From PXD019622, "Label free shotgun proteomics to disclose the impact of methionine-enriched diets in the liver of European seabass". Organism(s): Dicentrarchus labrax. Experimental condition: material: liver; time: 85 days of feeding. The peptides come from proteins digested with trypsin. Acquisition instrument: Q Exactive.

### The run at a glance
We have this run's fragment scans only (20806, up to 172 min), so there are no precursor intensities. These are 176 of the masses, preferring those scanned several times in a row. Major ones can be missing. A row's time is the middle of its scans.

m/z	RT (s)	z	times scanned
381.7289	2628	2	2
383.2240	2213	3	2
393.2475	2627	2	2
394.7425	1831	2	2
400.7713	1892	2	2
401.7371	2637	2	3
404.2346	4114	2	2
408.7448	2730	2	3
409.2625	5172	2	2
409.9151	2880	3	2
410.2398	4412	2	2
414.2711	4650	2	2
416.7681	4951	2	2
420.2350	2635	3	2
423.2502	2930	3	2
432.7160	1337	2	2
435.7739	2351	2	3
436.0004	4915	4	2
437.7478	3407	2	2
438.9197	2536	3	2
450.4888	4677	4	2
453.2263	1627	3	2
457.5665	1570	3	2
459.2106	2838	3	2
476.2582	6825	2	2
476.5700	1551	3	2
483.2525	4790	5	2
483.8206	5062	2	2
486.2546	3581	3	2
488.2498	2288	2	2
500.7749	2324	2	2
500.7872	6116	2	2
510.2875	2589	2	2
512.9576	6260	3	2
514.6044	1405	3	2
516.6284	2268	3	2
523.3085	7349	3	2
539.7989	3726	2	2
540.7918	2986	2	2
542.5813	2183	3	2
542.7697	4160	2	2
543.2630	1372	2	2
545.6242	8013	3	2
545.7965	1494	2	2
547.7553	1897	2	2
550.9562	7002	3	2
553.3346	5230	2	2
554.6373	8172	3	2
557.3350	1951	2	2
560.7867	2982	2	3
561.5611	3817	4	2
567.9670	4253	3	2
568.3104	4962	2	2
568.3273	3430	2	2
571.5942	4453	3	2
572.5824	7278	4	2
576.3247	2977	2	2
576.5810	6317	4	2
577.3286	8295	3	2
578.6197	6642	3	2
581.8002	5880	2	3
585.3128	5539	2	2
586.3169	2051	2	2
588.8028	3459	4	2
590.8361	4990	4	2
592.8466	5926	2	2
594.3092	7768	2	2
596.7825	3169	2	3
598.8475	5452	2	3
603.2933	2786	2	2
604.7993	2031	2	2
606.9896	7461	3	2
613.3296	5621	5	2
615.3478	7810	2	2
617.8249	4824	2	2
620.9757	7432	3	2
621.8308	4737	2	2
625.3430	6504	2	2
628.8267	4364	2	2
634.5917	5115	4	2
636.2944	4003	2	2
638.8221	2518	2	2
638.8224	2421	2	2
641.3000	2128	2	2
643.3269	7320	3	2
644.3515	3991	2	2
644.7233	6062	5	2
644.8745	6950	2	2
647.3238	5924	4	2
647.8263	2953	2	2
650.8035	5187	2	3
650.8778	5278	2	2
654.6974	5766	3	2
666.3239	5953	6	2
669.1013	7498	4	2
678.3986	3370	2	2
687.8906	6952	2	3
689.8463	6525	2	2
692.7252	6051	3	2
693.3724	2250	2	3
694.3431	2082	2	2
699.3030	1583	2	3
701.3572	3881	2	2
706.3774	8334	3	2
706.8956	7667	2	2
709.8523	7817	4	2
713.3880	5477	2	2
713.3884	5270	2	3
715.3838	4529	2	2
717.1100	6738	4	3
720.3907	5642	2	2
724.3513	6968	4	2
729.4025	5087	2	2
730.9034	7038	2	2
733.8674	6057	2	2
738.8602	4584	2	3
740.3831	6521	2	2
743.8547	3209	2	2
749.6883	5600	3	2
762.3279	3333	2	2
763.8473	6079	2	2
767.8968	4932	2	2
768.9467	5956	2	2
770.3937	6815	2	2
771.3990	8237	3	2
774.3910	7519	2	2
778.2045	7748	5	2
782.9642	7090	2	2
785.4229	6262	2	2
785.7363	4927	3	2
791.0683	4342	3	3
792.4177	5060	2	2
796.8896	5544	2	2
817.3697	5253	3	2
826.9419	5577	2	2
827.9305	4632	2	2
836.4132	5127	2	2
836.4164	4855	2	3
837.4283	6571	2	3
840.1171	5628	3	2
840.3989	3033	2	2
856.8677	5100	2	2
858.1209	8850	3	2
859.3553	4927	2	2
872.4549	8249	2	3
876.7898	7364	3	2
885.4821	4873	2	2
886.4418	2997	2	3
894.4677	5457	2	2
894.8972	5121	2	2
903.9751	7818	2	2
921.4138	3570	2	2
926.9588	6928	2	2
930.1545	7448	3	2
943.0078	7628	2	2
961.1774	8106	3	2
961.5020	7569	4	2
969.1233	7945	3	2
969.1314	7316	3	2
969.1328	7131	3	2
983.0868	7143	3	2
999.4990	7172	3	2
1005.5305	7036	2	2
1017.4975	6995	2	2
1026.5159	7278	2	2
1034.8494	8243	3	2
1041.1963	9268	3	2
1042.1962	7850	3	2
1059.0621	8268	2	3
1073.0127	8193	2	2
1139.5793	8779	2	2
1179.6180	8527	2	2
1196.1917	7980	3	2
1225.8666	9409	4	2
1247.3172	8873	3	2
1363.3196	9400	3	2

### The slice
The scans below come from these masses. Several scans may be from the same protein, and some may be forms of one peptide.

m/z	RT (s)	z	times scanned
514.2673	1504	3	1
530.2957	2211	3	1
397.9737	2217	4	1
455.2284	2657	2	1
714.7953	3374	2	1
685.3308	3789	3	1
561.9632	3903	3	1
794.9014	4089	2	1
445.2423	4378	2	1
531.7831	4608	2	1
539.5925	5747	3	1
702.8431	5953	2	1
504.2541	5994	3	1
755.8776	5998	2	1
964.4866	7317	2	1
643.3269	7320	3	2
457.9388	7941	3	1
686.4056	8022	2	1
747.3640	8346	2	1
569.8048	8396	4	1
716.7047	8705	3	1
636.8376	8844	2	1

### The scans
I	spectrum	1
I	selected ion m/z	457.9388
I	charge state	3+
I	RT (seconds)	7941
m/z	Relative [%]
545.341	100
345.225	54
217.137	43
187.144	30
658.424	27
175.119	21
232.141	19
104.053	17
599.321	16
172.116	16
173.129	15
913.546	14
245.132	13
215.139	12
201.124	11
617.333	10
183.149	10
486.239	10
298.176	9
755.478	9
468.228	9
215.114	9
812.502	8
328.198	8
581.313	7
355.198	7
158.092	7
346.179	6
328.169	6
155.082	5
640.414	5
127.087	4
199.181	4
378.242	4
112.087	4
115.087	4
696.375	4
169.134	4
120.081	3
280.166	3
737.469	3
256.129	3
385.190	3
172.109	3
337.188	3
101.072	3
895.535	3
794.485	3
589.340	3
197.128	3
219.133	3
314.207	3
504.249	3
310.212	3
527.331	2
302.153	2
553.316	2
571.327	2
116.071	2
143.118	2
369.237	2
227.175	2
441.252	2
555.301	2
Peptide call: MLTLTGPLSIIGR (0.99)
Protein: Superoxide dismutase [Cu-Zn] (sod1, A0A8P4KCX6)
What each peak is: 175.119: y1; 232.141: y2; 345.225: y3; 545.341: y5; 658.424: y6; 755.478: y7; 378.242: y7(2+); 812.502: y8; 913.546: y9; 245.132: b2; 346.179: b3; 617.333: b6; 158.092: y1-NH3; 215.114: y2-NH3; 328.198: y3-NH3; 527.331: y5-H2O; 640.414: y6-H2O; 737.469: y7-H2O; 369.237: y7-H2O(2+); 794.485: y8-H2O; 895.535: y9-H2O; 328.169: b3-H2O; 441.252: b4-H2O; 599.321: b6-H2O; 696.375: b7-H2O; 217.137: a2; 589.340: a6; 127.087: int(GP-CO); 155.082: int(GP); 173.129: int(LS-CO); 187.144: int(LT-CO); 197.128: int(LT-H2O); 199.181: int(II-CO); 201.124: int(LS); 215.139: int(LT); 227.175: int(II); 256.129: int(TGP); 280.166: int(PLS-H2O); 298.176: int(PLS); 314.207: int(LSI); 355.198: int(GPLS); 104.053: M immonium; 112.087: R-NH3 immonium

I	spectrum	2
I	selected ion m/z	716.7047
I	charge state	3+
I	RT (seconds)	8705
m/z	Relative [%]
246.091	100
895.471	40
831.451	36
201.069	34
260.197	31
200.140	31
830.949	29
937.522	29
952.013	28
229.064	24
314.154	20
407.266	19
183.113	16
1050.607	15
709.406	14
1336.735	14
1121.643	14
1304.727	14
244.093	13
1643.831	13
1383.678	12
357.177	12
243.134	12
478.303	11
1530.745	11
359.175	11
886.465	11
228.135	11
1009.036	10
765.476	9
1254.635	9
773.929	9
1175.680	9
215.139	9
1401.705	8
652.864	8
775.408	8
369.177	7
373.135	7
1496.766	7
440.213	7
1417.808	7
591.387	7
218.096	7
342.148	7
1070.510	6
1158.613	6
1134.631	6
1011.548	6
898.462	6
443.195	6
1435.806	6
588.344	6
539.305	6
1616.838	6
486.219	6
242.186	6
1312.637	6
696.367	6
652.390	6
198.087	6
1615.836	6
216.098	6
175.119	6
Peptide call: MNIENEIEAVREELAFLK (0.99)
Protein: Keratin 18b (LOC127372203, A0A8C4E1D4) (or a close relative)
What each peak is: 260.197: y2; 407.266: y3; 478.303: y4; 591.387: y5; 1175.680: y10; 588.344: y10(2+); 1304.727: y11; 652.864: y11(2+); 1417.808: y12; 709.406: y12(2+); 773.929: y13(2+); 830.949: y14(2+); 895.471: y15(2+); 952.013: y16(2+); 1009.036: y17(2+); 246.091: b2; 359.175: b3; 242.186: y2-H2O; 886.465: y15-H2O(2+); 229.064: b2-NH3; 342.148: b3-NH3; 218.096: a2; 215.139: int(IE-CO); 216.098: int(EN-CO); 243.134: int(IE); 244.093: int(EN); 357.177: int(NIE); 373.135: int(ENE); 486.219: int(IENE); 831.451: y14(2+) 13C
Another precursor seems to contribute: QVSAAASVVSQALGDLLQHVR, 3+, precursor 717.07. Ions: 175.119: y1; 228.135: b2; 539.305: y4; 652.390: y5; 765.476: y6; 937.522: y8; 1050.607: y9; 1121.643: y10; 1336.735: y12; 1435.806: y13

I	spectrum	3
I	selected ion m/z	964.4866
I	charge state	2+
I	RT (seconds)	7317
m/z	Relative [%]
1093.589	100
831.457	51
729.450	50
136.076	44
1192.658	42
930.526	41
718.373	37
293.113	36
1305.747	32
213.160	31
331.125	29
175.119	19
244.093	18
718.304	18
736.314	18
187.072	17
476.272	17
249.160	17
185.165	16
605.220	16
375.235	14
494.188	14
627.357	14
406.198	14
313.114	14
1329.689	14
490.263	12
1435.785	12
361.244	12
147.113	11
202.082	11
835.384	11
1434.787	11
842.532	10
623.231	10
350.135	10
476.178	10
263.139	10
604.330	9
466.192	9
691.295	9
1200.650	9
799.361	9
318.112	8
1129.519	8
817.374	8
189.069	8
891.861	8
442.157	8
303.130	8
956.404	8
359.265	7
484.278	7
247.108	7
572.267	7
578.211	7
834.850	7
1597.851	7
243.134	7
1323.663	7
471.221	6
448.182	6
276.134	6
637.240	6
Peptide call: SGGEYELVYVLNQDTIK (0.99)
Protein: Complement component C9 (A0A8C4F532)
What each peak is: 147.113: y1; 361.244: y3; 476.272: y4; 604.330: y5; 718.373: y6; 831.457: y7; 930.526: y8; 1093.589: y9; 1192.658: y10; 1305.747: y11; 1434.787: y12; 1597.851: y13; 202.082: b3; 331.125: b4; 494.188: b5; 623.231: b6; 736.314: b7; 835.384: b8; 313.114: b4-H2O; 476.178: b5-H2O; 605.220: b6-H2O; 718.304: b7-H2O; 817.374: b8-H2O; 303.130: a4; 466.192: a5; 185.165: int(LV-CO); 187.072: int(GE); 213.160: int(LV); 243.134: int(EL); 244.093: int(QD); 263.139: int(VY); 293.113: int(EY); 350.135: int(GEY); 406.198: int(YEL); 471.221: int(LNQD); 490.263: int(YVLN); 136.076: Y immonium; 1435.785: y12 13C

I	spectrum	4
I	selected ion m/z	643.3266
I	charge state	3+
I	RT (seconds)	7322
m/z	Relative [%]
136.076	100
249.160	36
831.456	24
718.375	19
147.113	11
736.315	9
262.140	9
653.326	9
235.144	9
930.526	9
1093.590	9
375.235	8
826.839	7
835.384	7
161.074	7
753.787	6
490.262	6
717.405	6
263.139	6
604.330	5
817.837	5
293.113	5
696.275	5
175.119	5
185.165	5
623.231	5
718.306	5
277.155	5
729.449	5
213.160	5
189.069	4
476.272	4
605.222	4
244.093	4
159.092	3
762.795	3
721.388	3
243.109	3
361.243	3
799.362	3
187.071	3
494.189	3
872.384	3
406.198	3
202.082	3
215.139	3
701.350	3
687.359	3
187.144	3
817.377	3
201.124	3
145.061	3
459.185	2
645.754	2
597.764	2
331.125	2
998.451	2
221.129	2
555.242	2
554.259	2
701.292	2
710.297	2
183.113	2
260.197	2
Same neutral mass as scan 3, in a different charge state and at about the same time. Recurring here: that scan's y1, y3, y4, y5, y6, y7, y8 and y9.
Peptide call: SGGEYELVYVLNQDTIK (0.99)
Protein: Complement component C9 (A0A8C4F532)
What each peak is: 147.113: y1; 260.197: y2; 361.243: y3; 476.272: y4; 604.330: y5; 718.375: y6; 831.456: y7; 930.526: y8; 1093.590: y9; 145.061: b2; 202.082: b3; 331.125: b4; 494.189: b5; 623.231: b6; 736.315: b7; 835.384: b8; 998.451: b9; 701.350: y6-NH3; 605.222: b6-H2O; 718.306: b7-H2O; 817.377: b8-H2O; 185.165: int(LV-CO); 187.071: int(GE); 187.144: int(TI-CO); 213.160: int(LV); 215.139: int(TI); 235.144: int(VY-CO); 243.109: int(NQ); 244.093: int(QD); 263.139: int(VY); 293.113: int(EY); 406.198: int(YEL); 459.185: int(NQDT); 136.076: Y immonium

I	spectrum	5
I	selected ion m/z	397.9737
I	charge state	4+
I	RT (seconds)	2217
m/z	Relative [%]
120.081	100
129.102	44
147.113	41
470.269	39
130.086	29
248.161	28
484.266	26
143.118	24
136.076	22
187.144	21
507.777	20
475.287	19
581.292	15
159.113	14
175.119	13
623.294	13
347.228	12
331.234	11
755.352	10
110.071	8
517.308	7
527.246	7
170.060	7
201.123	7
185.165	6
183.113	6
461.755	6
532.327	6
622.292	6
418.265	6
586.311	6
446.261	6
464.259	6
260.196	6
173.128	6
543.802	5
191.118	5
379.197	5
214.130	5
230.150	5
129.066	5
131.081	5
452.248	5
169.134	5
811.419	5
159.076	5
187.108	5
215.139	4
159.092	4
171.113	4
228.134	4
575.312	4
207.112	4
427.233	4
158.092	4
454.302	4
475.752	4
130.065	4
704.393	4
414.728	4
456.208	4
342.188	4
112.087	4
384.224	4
Peptide call: RGQC(cam)VRPLFGAVTK (0.99)
Protein: Fibrillin-1 (fbn1, A0A8P4KN02)
What each peak is: 147.113: y1; 248.161: y2; 347.228: y3; 418.265: y4; 475.287: y5; 214.130: b2; 342.188: b3; 379.197: b6(2+); 484.266: b8(2+); 586.311: b10(2+); 129.102: y1-H2O; 130.086: y1-NH3; 230.150: y2-H2O; 201.123: y4-NH3(2+); 475.752: b8-NH3(2+); 129.066: int(GA); 143.118: int(AV-CO); 171.113: int(AV); 228.134: int(GAV); 112.087: R-NH3 immonium; 120.081: F immonium

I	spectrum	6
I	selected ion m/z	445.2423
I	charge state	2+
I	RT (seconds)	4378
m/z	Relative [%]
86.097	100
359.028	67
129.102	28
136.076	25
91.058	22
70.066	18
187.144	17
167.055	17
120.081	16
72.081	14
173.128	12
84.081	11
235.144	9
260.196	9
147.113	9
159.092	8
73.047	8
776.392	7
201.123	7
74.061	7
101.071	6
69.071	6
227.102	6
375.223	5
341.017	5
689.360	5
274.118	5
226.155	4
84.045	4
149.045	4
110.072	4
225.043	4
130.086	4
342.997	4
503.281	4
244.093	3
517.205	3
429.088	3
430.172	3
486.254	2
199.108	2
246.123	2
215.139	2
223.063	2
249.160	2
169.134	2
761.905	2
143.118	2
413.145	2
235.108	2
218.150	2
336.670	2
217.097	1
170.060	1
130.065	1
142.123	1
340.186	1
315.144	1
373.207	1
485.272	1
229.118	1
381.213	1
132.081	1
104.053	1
Peptide call: ISWQDLK (0.99)
Protein: Serine/arginine-rich splicing factor 5 (srsf5a, A0A8P4KME3)
What each peak is: 147.113: y1; 260.196: y2; 375.223: y3; 503.281: y4; 689.360: y5; 776.392: y6; 201.123: b2; 129.102: y1-H2O; 130.086: y1-NH3; 485.272: y4-H2O; 486.254: y4-NH3; 336.670: y5-NH3(2+); 173.128: a2; 430.172: int(WQD); 517.205: int(SWQD); 84.045: Q-NH3 immonium; 84.081: K-NH3 immonium; 86.097: L/I immonium; 101.071: Q immonium; 159.092: W immonium

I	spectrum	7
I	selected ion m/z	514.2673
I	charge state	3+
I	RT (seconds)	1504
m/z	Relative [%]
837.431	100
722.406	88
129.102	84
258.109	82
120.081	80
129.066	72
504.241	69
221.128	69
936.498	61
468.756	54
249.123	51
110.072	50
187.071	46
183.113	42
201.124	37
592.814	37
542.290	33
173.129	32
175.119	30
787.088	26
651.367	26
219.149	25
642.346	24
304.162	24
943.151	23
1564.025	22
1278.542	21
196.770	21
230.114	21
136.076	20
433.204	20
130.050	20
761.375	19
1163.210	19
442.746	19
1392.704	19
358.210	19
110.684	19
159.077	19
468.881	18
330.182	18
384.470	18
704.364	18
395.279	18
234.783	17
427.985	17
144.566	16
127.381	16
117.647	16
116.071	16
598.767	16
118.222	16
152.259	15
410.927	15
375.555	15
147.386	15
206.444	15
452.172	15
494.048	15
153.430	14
Peptide call: AGEVTFVDAHRPNK (0.99)
Protein: Serine/arginine-rich splicing factor 5 (srsf5a, A0A8P4KME3)
What each peak is: 358.210: y3; 651.367: y5; 722.406: y6; 837.431: y7; 936.498: y8; 468.756: y8(2+); 542.290: y9(2+); 592.814: y10(2+); 642.346: y11(2+); 129.066: b2; 258.109: b3; 704.364: b7; 129.102: y1-H2O; 230.114: a3; 159.077: int(GE-CO); 173.129: int(VT-CO); 183.113: int(VT-H2O); 187.071: int(GE); 201.124: int(VT); 221.128: int(TF-CO); 249.123: int(TF); 110.072: H immonium; 120.081: F immonium

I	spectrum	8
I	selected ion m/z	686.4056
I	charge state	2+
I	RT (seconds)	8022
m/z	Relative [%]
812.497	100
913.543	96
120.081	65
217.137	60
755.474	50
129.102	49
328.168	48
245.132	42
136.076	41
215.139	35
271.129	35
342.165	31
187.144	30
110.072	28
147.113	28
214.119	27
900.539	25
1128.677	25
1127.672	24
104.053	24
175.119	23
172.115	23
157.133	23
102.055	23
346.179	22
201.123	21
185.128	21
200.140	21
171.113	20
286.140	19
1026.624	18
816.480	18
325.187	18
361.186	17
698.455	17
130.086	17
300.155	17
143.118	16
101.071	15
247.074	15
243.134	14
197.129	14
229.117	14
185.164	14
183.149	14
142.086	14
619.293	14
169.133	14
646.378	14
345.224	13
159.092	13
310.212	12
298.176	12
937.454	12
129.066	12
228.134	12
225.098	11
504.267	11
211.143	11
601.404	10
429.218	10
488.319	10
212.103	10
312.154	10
The same neutral mass as scan 1, in a different charge state. The peaks in common include that scan's b2, b3, y1, y3, y7, y8 and y9.
Peptide call: MLTLTGPLSIIGR (0.99)
Protein: Superoxide dismutase [Cu-Zn] (sod1, A0A8P4KCX6)
What each peak is: 175.119: y1; 345.224: y3; 755.474: y7; 812.497: y8; 913.543: y9; 1026.624: y10; 1127.672: y11; 245.132: b2; 346.179: b3; 328.168: b3-H2O; 217.137: a2; 298.176: int(PLS); 104.053: M immonium; 1128.677: y11 13C

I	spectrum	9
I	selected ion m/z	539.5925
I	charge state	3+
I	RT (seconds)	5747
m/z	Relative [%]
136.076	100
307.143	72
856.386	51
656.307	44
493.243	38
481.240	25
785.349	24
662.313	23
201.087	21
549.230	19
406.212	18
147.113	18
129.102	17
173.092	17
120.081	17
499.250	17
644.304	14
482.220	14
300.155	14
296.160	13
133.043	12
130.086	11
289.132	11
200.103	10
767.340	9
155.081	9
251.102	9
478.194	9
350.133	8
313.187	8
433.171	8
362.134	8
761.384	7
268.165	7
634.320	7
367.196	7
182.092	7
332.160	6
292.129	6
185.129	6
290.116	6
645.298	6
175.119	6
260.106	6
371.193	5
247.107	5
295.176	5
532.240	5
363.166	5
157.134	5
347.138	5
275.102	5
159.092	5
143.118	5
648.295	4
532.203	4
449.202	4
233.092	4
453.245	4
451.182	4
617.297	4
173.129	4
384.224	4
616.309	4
Peptide call: QAIADYVAEYSVC(cam)K (0.99)
Protein: Complement component C9 (A0A8C4F532)
What each peak is: 147.113: y1; 307.143: y2; 406.212: y3; 493.243: y4; 656.307: y5; 785.349: y6; 856.386: y7; 200.103: b2; 313.187: b3; 384.224: b4; 499.250: b5; 662.313: b6; 761.384: b7; 129.102: y1-H2O; 130.086: y1-NH3; 289.132: y2-H2O; 290.116: y2-NH3; 767.340: y6-H2O; 182.092: b2-H2O; 295.176: b3-H2O; 296.160: b3-NH3; 367.196: b4-NH3; 481.240: b5-H2O; 482.220: b5-NH3; 644.304: b6-H2O; 634.320: a6; 157.134: int(AI-CO); 173.092: int(AE-CO); 185.129: int(AI); 201.087: int(AE); 233.092: int(YS-H2O); 251.102: int(YS); 260.106: int(VC(cam)); 300.155: int(IAD); 347.138: int(SVC(cam)); 350.133: int(ADY); 371.193: int(AIAD); 449.202: int(ADYV); 451.182: int(AEYS); 133.043: C(cam) immonium; 136.076: Y immonium

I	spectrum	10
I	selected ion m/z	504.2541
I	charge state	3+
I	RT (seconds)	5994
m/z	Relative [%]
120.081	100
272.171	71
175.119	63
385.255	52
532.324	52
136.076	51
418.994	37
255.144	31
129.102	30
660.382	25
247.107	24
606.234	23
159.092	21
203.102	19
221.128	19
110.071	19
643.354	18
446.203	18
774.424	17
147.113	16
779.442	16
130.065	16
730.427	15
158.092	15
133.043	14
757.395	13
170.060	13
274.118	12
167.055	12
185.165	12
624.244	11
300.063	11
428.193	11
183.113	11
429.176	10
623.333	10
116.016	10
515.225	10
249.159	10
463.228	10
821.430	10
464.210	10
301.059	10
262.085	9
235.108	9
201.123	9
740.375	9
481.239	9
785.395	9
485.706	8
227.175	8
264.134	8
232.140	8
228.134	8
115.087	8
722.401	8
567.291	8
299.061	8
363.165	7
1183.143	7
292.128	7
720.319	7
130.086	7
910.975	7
Peptide call: QYATC(cam)LNQFLPR (0.99)
Protein: Vitamin K-dependent gamma-carboxylase (ggcx, A0A8C4GZB5)
What each peak is: 175.119: y1; 272.171: y2; 385.255: y3; 532.324: y4; 660.382: y5; 774.424: y6; 292.128: b2; 363.165: b3; 464.210: b4; 624.244: b5; 158.092: y1-NH3; 255.144: y2-NH3; 643.354: y5-NH3; 757.395: y6-NH3; 274.118: b2-H2O; 446.203: b4-H2O; 606.234: b5-H2O; 264.134: a2; 228.134: int(LN); 235.108: int(YA); 262.085: int(TC(cam)); 120.081: F immonium; 133.043: C(cam) immonium; 136.076: Y immonium

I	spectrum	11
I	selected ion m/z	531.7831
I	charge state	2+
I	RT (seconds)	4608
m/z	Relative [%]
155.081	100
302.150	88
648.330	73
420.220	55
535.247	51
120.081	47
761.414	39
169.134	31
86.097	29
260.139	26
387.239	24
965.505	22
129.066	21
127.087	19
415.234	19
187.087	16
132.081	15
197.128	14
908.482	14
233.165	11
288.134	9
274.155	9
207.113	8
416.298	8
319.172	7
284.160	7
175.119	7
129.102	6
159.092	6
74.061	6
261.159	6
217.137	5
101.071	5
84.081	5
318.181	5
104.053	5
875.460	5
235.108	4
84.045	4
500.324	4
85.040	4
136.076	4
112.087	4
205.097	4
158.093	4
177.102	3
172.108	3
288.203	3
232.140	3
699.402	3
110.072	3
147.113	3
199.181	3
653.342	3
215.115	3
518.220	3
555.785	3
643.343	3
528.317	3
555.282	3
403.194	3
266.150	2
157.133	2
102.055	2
Peptide call: PGFLLDTSGR (0.99)
Protein: Fibrillin-1 (fbn1, A0A8P4KN02)
What each peak is: 175.119: y1; 232.140: y2; 319.172: y3; 420.220: y4; 535.247: y5; 648.330: y6; 761.414: y7; 908.482: y8; 965.505: y9; 155.081: b2; 302.150: b3; 415.234: b4; 528.317: b5; 643.343: b6; 158.093: y1-NH3; 215.115: y2-NH3; 403.194: y4-NH3; 518.220: y5-NH3; 127.087: a2; 274.155: a3; 387.239: a4; 500.324: a5; 177.102: int(GF-CO); 205.097: int(GF); 233.165: int(FL-CO); 261.159: int(FL); 318.181: int(GFL); 74.061: T immonium; 86.097: L/I immonium; 112.087: R-NH3 immonium; 120.081: F immonium

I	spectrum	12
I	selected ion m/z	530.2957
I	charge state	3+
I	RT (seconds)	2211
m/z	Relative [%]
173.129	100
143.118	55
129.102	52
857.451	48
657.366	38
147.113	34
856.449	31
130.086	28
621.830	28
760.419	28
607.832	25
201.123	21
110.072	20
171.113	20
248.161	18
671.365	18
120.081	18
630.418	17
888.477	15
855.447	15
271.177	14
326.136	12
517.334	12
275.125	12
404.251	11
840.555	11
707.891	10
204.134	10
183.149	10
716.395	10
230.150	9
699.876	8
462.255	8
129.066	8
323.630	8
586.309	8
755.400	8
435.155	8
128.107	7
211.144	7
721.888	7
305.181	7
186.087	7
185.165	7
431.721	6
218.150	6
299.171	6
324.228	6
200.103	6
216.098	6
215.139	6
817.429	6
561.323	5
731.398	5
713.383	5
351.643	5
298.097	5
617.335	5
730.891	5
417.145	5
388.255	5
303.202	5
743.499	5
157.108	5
The same neutral mass as scan 5, at another charge and at about the same time. The peaks in common include scan 5's b10(2+), y1 and y2.
Peptide call: RGQC(cam)VRPLFGAVTK (0.90)
Protein: Fibrillin-1 (fbn1, A0A8P4KN02)
What each peak is: 147.113: y1; 248.161: y2; 586.309: b10(2+); 621.830: b11(2+); 671.365: b12(2+); 721.888: b13(2+); 129.102: y1-H2O; 130.086: y1-NH3; 230.150: y2-H2O; 201.123: y4-NH3(2+); 707.891: y13-H2O(2+); 120.081: F immonium

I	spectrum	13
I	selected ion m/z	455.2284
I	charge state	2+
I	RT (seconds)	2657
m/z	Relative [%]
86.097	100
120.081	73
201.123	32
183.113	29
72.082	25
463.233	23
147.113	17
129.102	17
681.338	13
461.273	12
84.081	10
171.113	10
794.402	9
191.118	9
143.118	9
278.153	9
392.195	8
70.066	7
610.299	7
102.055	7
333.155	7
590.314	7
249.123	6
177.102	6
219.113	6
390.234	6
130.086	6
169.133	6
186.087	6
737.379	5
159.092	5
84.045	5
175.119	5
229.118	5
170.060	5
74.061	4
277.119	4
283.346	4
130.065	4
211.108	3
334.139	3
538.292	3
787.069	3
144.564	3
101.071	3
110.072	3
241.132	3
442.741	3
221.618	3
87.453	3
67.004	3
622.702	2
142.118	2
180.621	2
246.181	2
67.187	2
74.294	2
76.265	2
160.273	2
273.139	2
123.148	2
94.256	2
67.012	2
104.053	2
Peptide call: EVAFANMK (0.99)
Protein: Vitamin K-dependent gamma-carboxylase (ggcx, A0A8C4GZB5)
What each peak is: 147.113: y1; 278.153: y2; 392.195: y3; 463.233: y4; 610.299: y5; 681.338: y6; 229.118: b2; 129.102: y1-H2O; 130.086: y1-NH3; 211.108: b2-H2O; 102.055: a1; 201.123: a2; 333.155: int(FAN); 72.082: V immonium; 84.045: E-H2O immonium; 84.081: K-NH3 immonium; 104.053: M immonium; 120.081: F immonium
Another precursor seems to contribute: LGFEAGSVK, 2+, precursor 454.25. Ions: 171.113: b2; 246.181: y2; 390.234: y4; 461.273: y5; 590.314: y6; 737.379: y7; 794.402: y8

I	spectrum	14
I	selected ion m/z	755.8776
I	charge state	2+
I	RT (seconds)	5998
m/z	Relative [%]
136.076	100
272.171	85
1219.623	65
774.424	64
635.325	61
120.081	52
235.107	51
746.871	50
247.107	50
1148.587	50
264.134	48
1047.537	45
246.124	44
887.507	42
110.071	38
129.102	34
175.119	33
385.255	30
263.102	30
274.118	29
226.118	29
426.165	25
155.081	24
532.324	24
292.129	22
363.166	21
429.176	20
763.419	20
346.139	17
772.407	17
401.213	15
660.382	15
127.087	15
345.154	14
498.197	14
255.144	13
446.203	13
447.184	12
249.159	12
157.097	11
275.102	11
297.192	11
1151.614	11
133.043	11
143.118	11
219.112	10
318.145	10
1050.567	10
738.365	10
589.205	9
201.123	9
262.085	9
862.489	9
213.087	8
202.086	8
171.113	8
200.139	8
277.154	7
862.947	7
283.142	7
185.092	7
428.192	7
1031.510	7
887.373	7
Same neutral mass as scan 10, at another charge and at about the same time. Recurring here: scan 10's b2, b3, y1, y2, y3, y4, y5 and y6.
Peptide call: QYATC(cam)LNQFLPR (0.99)
Protein: Vitamin K-dependent gamma-carboxylase (ggcx, A0A8C4GZB5)
What each peak is: 175.119: y1; 272.171: y2; 385.255: y3; 532.324: y4; 660.382: y5; 774.424: y6; 887.507: y7; 1047.537: y8; 1148.587: y9; 1219.623: y10; 292.129: b2; 363.166: b3; 255.144: y2-NH3; 274.118: b2-H2O; 275.102: b2-NH3; 345.154: b3-H2O; 346.139: b3-NH3; 446.203: b4-H2O; 447.184: b4-NH3; 264.134: a2; 746.871: parent-H2O(2+); 235.107: int(YA); 262.085: int(TC(cam)); 120.081: F immonium; 133.043: C(cam) immonium; 136.076: Y immonium

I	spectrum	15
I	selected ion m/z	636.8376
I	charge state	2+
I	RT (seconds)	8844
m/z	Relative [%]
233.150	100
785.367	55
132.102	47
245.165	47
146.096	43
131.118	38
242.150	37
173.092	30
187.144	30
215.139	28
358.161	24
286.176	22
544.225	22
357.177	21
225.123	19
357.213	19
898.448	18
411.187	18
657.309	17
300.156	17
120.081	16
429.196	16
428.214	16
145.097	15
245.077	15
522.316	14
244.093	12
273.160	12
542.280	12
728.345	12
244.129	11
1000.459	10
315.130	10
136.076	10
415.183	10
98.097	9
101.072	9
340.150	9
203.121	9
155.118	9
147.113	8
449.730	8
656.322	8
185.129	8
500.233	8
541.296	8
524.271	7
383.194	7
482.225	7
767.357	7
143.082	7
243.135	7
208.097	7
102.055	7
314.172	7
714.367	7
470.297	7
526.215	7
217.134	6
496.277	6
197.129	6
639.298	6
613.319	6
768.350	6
Peptide call: LQDALDELAATI (0.99)
Protein: Keratin 18b (LOC127372203, A0A8C4E1D4) (or a close relative)
What each peak is: 132.102: y1; 233.150: y2; 242.150: b2; 357.177: b3; 428.214: b4; 541.296: b5; 656.322: b6; 785.367: b7; 898.448: b8; 215.139: y2-H2O; 286.176: y3-H2O; 357.213: y4-H2O; 470.297: y5-H2O; 714.367: y7-H2O; 225.123: b2-NH3; 340.150: b3-NH3; 411.187: b4-NH3; 524.271: b5-NH3; 639.298: b6-NH3; 767.357: b7-H2O; 143.082: int(AA); 145.097: int(AT-CO); 173.092: int(AT); 185.129: int(AL); 243.135: int(EL); 244.093: int(QD); 244.129: int(AAT); 245.077: int(DE); 300.156: int(DAL); 314.172: int(ELA); 315.130: int(QDA); 358.161: int(LDE); 415.183: int(DALD); 429.196: int(ALDE); 101.072: Q immonium; 102.055: E immonium

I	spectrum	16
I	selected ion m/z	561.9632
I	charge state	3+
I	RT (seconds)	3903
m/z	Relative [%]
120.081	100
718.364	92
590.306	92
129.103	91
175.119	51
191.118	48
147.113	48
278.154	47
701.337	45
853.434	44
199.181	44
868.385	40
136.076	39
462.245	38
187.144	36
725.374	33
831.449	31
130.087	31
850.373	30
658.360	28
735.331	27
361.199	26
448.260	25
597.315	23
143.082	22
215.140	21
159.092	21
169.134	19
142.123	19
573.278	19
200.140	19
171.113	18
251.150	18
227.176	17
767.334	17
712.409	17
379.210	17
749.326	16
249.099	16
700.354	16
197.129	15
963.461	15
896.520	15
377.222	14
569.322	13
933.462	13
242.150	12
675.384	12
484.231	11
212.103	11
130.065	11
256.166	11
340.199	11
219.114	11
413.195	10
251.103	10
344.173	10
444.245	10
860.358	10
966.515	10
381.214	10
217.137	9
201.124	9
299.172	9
Peptide call: AFQHLQQLQQTWR (0.99)
Protein: Geranylgeranyl transferase type-1 subunit beta (pggt1b, A0A8P4KAV3)
What each peak is: 175.119: y1; 361.199: y2; 462.245: y3; 590.306: y4; 718.364: y5; 831.449: y6; 219.114: b2; 484.231: b4; 597.315: b5; 725.374: b6; 853.434: b7; 966.515: b8; 344.173: y2-NH3; 573.278: y4-NH3; 700.354: y5-H2O; 701.337: y5-NH3; 191.118: a2; 569.322: a5; 242.150: int(LQ); 251.150: int(HL); 379.210: int(QHL); 413.195: int(FQH); 120.081: F immonium; 159.092: W immonium

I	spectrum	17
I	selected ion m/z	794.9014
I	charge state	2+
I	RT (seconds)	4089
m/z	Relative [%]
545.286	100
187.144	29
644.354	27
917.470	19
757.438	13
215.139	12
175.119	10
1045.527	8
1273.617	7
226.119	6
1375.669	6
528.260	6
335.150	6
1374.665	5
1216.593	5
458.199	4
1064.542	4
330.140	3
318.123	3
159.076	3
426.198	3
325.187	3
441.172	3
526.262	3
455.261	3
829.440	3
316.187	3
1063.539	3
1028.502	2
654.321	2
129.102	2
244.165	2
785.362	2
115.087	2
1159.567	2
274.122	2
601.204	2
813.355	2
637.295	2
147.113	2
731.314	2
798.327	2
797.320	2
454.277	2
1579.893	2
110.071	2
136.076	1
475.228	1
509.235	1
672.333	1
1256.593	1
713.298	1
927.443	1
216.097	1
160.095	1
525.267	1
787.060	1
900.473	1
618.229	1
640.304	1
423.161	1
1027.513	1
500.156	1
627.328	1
Peptide call: TLTGGNQC(cam)IVPIC(cam)R (0.99)
Protein: Fibrillin-1 (fbn1, A0A8P4KN02)
What each peak is: 175.119: y1; 335.150: y2; 545.286: y4; 644.354: y5; 757.438: y6; 917.470: y7; 1045.527: y8; 1159.567: y9; 1216.593: y10; 1273.617: y11; 1374.665: y12; 215.139: b2; 316.187: b3; 672.333: b7; 318.123: y2-NH3; 528.260: y4-NH3; 627.328: y5-NH3; 1028.502: y8-NH3; 1256.593: y11-NH3; 526.262: b6-H2O; 654.321: b7-H2O; 927.443: b9-H2O; 187.144: a2; 159.076: int(TG); 216.097: int(TGG); 274.122: int(C(cam)I); 330.140: int(TGGN); 1375.669: y12 13C

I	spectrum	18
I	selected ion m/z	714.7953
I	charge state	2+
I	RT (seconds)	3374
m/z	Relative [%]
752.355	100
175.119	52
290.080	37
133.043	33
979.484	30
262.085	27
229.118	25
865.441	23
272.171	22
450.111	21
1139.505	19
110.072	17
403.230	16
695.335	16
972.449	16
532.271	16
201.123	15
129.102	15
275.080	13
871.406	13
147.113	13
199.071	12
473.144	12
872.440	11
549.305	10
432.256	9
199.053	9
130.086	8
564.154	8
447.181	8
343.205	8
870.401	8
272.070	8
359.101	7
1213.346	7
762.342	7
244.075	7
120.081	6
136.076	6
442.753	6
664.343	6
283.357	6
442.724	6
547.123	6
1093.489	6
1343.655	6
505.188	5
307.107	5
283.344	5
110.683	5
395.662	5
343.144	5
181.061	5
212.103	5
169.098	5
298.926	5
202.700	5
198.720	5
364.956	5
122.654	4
Peptide call: C(cam)EC(cam)NIGYELDR (0.99)
Protein: Fibrillin-1 (fbn1, A0A8P4KN02)
What each peak is: 175.119: y1; 403.230: y3; 532.271: y4; 695.335: y5; 752.355: y6; 865.441: y7; 979.484: y8; 1139.505: y9; 290.080: b2; 450.111: b3; 564.154: b4; 272.070: b2-H2O; 547.123: b4-NH3; 133.043: a1; 262.085: a2; 201.123: int(LD-CO); 229.118: int(LD); 275.080: int(C(cam)N); 136.076: Y immonium

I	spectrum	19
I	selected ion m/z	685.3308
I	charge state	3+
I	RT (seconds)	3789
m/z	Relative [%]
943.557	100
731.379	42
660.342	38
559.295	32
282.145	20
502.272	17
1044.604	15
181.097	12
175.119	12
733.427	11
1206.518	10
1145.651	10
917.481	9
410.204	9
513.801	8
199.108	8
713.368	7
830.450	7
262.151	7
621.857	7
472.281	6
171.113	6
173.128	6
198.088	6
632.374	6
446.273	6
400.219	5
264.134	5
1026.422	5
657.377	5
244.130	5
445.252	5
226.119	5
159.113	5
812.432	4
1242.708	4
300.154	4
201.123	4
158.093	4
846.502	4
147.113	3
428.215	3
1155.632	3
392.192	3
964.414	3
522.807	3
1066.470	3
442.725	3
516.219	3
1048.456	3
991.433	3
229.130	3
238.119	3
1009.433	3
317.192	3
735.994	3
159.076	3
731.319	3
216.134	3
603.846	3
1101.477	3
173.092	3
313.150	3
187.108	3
Peptide call: LSSGMGSGFGGAGASVATGGGAAAR (0.99)
Protein: Keratin 18b (LOC127372203, A0A8C4E1D4) (or a close relative)
What each peak is: 175.119: y1; 317.192: y3; 445.252: y5; 502.272: y6; 559.295: y7; 660.342: y8; 731.379: y9; 830.450: y10; 917.481: y11; 201.123: b2; 1009.433: b12; 1066.470: b13; 158.093: y1-NH3; 229.130: y2-NH3; 713.368: y9-H2O; 812.432: y10-H2O; 991.433: b12-H2O; 1048.456: b13-H2O; 1206.518: b15-H2O; 173.128: a2
Another precursor seems to contribute: GAPTTPLTSVAVTR, 2+, precursor 685.88. Ions: 226.119: b3; 428.215: b5; 446.273: y4; 632.374: y6; 846.502: y8; 943.557: y9; 1044.604: y10; 1145.651: y11; 1242.708: y12

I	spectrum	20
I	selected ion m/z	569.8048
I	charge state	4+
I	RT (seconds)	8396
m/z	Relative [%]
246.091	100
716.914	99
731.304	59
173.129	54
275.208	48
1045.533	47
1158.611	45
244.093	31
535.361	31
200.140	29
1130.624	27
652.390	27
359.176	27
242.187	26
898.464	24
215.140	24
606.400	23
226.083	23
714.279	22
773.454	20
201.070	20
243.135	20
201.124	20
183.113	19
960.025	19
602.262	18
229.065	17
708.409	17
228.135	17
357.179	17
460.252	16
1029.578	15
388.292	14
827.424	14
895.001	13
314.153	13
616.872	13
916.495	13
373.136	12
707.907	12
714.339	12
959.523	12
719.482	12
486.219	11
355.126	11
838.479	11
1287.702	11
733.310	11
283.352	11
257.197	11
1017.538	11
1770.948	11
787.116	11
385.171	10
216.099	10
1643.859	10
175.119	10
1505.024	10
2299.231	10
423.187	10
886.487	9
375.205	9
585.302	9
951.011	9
Relative to scan 2, this peptide measures about 128.10 Da heavier. Recurring here: scan 2's b2 and b3. Moved by the same mass, divided by the ion's charge: that scan's y2 to 388.292 (y3 here), y3 to 535.361 (y4 here), y4 to 606.400 (y5 here), y5 to 719.482 (y6 here), y10(2+) to 652.390 (y11(2+) here).
Peptide call: MNIENEIEAVREELAFLKK (0.99)
Protein: Keratin 18b (LOC127372203, A0A8C4E1D4) (or a close relative)
What each peak is: 275.208: y2; 388.292: y3; 535.361: y4; 606.400: y5; 719.482: y6; 616.872: y10(2+); 652.390: y11(2+); 716.914: y12(2+); 773.454: y13(2+); 895.001: y15(2+); 959.523: y16(2+); 246.091: b2; 359.176: b3; 602.262: b5; 731.304: b6; 257.197: y2-H2O; 707.907: y12-H2O(2+); 886.487: y15-NH3(2+); 951.011: y16-NH3(2+); 229.065: b2-NH3; 714.279: b6-NH3; 200.140: int(NI-CO); 215.140: int(IE-CO); 216.099: int(EN-CO); 226.083: int(EN-H2O); 228.135: int(NI); 242.187: int(LK); 243.135: int(IE); 244.093: int(EN); 355.126: int(ENE-H2O); 357.179: int(NIE); 373.136: int(ENE); 486.219: int(IENE); 708.409: y12-H2O(2+) 13C; 960.025: y16(2+) 13C

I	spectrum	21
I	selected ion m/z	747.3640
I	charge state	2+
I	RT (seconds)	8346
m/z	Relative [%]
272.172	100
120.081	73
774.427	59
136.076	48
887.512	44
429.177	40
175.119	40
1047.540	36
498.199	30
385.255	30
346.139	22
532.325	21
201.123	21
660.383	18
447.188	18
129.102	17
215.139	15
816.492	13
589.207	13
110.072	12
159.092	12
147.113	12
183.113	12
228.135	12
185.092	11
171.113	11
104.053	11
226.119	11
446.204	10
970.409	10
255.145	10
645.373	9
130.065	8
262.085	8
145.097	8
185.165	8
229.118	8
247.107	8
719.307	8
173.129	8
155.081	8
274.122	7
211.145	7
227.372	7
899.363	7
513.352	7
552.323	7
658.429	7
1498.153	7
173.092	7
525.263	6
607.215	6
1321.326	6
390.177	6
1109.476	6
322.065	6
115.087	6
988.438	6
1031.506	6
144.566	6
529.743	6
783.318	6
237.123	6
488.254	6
Against scan 10, the neutral mass is about 17.03 Da lighter. The peaks in common include scan 10's y1, y2, y3, y4, y5 and y6. Moved by the same mass: that scan's b3 to 346.139, b4 to 447.188, b5 to 607.215.
Peptide call: (pyro)-QYATC(cam)LNQFLPR (0.99)
Protein: Vitamin K-dependent gamma-carboxylase (ggcx, A0A8C4GZB5)
What each peak is: 175.119: y1; 272.172: y2; 385.255: y3; 532.325: y4; 660.383: y5; 774.427: y6; 887.512: y7; 1047.540: y8; 346.139: b3; 447.188: b4; 607.215: b5; 1109.476: b9; 255.145: y2-NH3; 429.177: b4-H2O; 589.207: b5-H2O; 247.107: a2; 145.097: int(AT-CO); 155.081: int(AT-H2O); 173.092: int(AT); 211.145: int(LP); 228.135: int(LN); 262.085: int(TC(cam)); 274.122: int(C(cam)L); 390.177: int(NQF); 446.204: int(ATC(cam)L); 120.081: F immonium; 136.076: Y immonium

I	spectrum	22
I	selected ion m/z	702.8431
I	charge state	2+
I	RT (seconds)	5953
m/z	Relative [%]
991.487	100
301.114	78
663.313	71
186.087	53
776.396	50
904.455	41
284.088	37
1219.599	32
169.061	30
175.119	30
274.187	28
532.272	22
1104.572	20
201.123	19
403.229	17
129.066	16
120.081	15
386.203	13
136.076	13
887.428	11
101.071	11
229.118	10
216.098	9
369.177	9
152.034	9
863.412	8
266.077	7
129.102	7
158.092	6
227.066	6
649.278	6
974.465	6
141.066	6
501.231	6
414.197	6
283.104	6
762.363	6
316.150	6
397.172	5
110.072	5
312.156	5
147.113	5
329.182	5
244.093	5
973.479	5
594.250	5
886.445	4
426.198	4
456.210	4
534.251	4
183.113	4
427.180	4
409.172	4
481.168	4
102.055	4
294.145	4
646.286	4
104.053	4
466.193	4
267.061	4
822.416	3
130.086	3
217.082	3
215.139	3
Peptide call: GQDLSQIMEEVR (0.99)
Protein: Keratin 18b (LOC127372203, A0A8C4E1D4) (or a close relative)
What each peak is: 175.119: y1; 274.187: y2; 403.229: y3; 532.272: y4; 663.313: y5; 776.396: y6; 904.455: y7; 991.487: y8; 1104.572: y9; 1219.599: y10; 186.087: b2; 301.114: b3; 414.197: b4; 501.231: b5; 386.203: y3-NH3; 646.286: y5-NH3; 886.445: y7-H2O; 887.428: y7-NH3; 973.479: y8-H2O; 974.465: y8-NH3; 169.061: b2-NH3; 283.104: b3-H2O; 284.088: b3-NH3; 397.172: b4-NH3; 158.092: a2; 183.113: int(LS-H2O); 201.123: int(LS); 216.098: int(SQ); 229.118: int(DL); 244.093: int(QD); 316.150: int(DLS); 329.182: int(LSQ); 101.071: Q immonium; 102.055: E immonium; 104.053: M immonium

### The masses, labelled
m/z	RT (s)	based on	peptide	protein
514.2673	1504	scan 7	AGEVTFVDAHRPNK	srsf5a
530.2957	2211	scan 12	RGQC(cam)VRPLFGAVTK	fbn1
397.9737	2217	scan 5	RGQC(cam)VRPLFGAVTK	fbn1
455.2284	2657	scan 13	EVAFANMK	ggcx
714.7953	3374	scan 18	C(cam)EC(cam)NIGYELDR	fbn1
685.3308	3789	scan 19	LSSGMGSGFGGAGASVATGGGAAAR	Keratin 18b (A0A8C4E1D4) (or a close relative)
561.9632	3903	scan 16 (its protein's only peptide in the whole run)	AFQHLQQLQQTWR	pggt1b (rests on one peptide)
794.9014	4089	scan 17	TLTGGNQC(cam)IVPIC(cam)R	fbn1
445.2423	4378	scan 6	ISWQDLK	srsf5a
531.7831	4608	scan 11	PGFLLDTSGR	fbn1
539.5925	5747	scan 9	QAIADYVAEYSVC(cam)K	Complement component C9 (A0A8C4F532)
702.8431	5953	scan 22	GQDLSQIMEEVR	Keratin 18b (A0A8C4E1D4) (or a close relative)
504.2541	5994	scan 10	QYATC(cam)LNQFLPR	ggcx
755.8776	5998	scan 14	QYATC(cam)LNQFLPR	ggcx
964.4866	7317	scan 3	SGGEYELVYVLNQDTIK	Complement component C9 (A0A8C4F532)
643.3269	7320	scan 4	SGGEYELVYVLNQDTIK	Complement component C9 (A0A8C4F532)
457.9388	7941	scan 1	MLTLTGPLSIIGR	sod1
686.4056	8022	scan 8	MLTLTGPLSIIGR	sod1
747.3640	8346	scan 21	(pyro)-QYATC(cam)LNQFLPR	ggcx
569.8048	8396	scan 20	MNIENEIEAVREELAFLKK	Keratin 18b (A0A8C4E1D4) (or a close relative)
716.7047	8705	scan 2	MNIENEIEAVREELAFLK	Keratin 18b (A0A8C4E1D4) (or a close relative)
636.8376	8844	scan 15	LQDALDELAATI	Keratin 18b (A0A8C4E1D4) (or a close relative)

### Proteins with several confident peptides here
- Scans 2, 15, 19, 20 and 22: 5 peptides of Keratin 18b (LOC127372203, A0A8C4E1D4). These scans cover residues 64-88, 210-228, 255-266 and 404-415 of its 415 residues.
- Scans 3, 4 and 9: 2 peptides of Complement component C9 (A0A8C4F532). These scans cover residues 404-420 and 548-561 of its 654 residues.
- Scans 5, 11, 12, 17 and 18: 4 peptides of Fibrillin-1 (fbn1, A0A8P4KN02). These scans cover residues 82-95, 638-647, 705-718 and 1508-1518 of its 2914 residues.
- Scans 6 and 7: 2 peptides of Serine/arginine-rich splicing factor 5 (srsf5a, A0A8P4KME3). These scans cover residues 133-139 and 145-158 of its 297 residues.
- Scans 10, 13, 14 and 21: 2 peptides of Vitamin K-dependent gamma-carboxylase (ggcx, A0A8C4GZB5). These scans cover residues 462-473 and 735-742 of its 763 residues.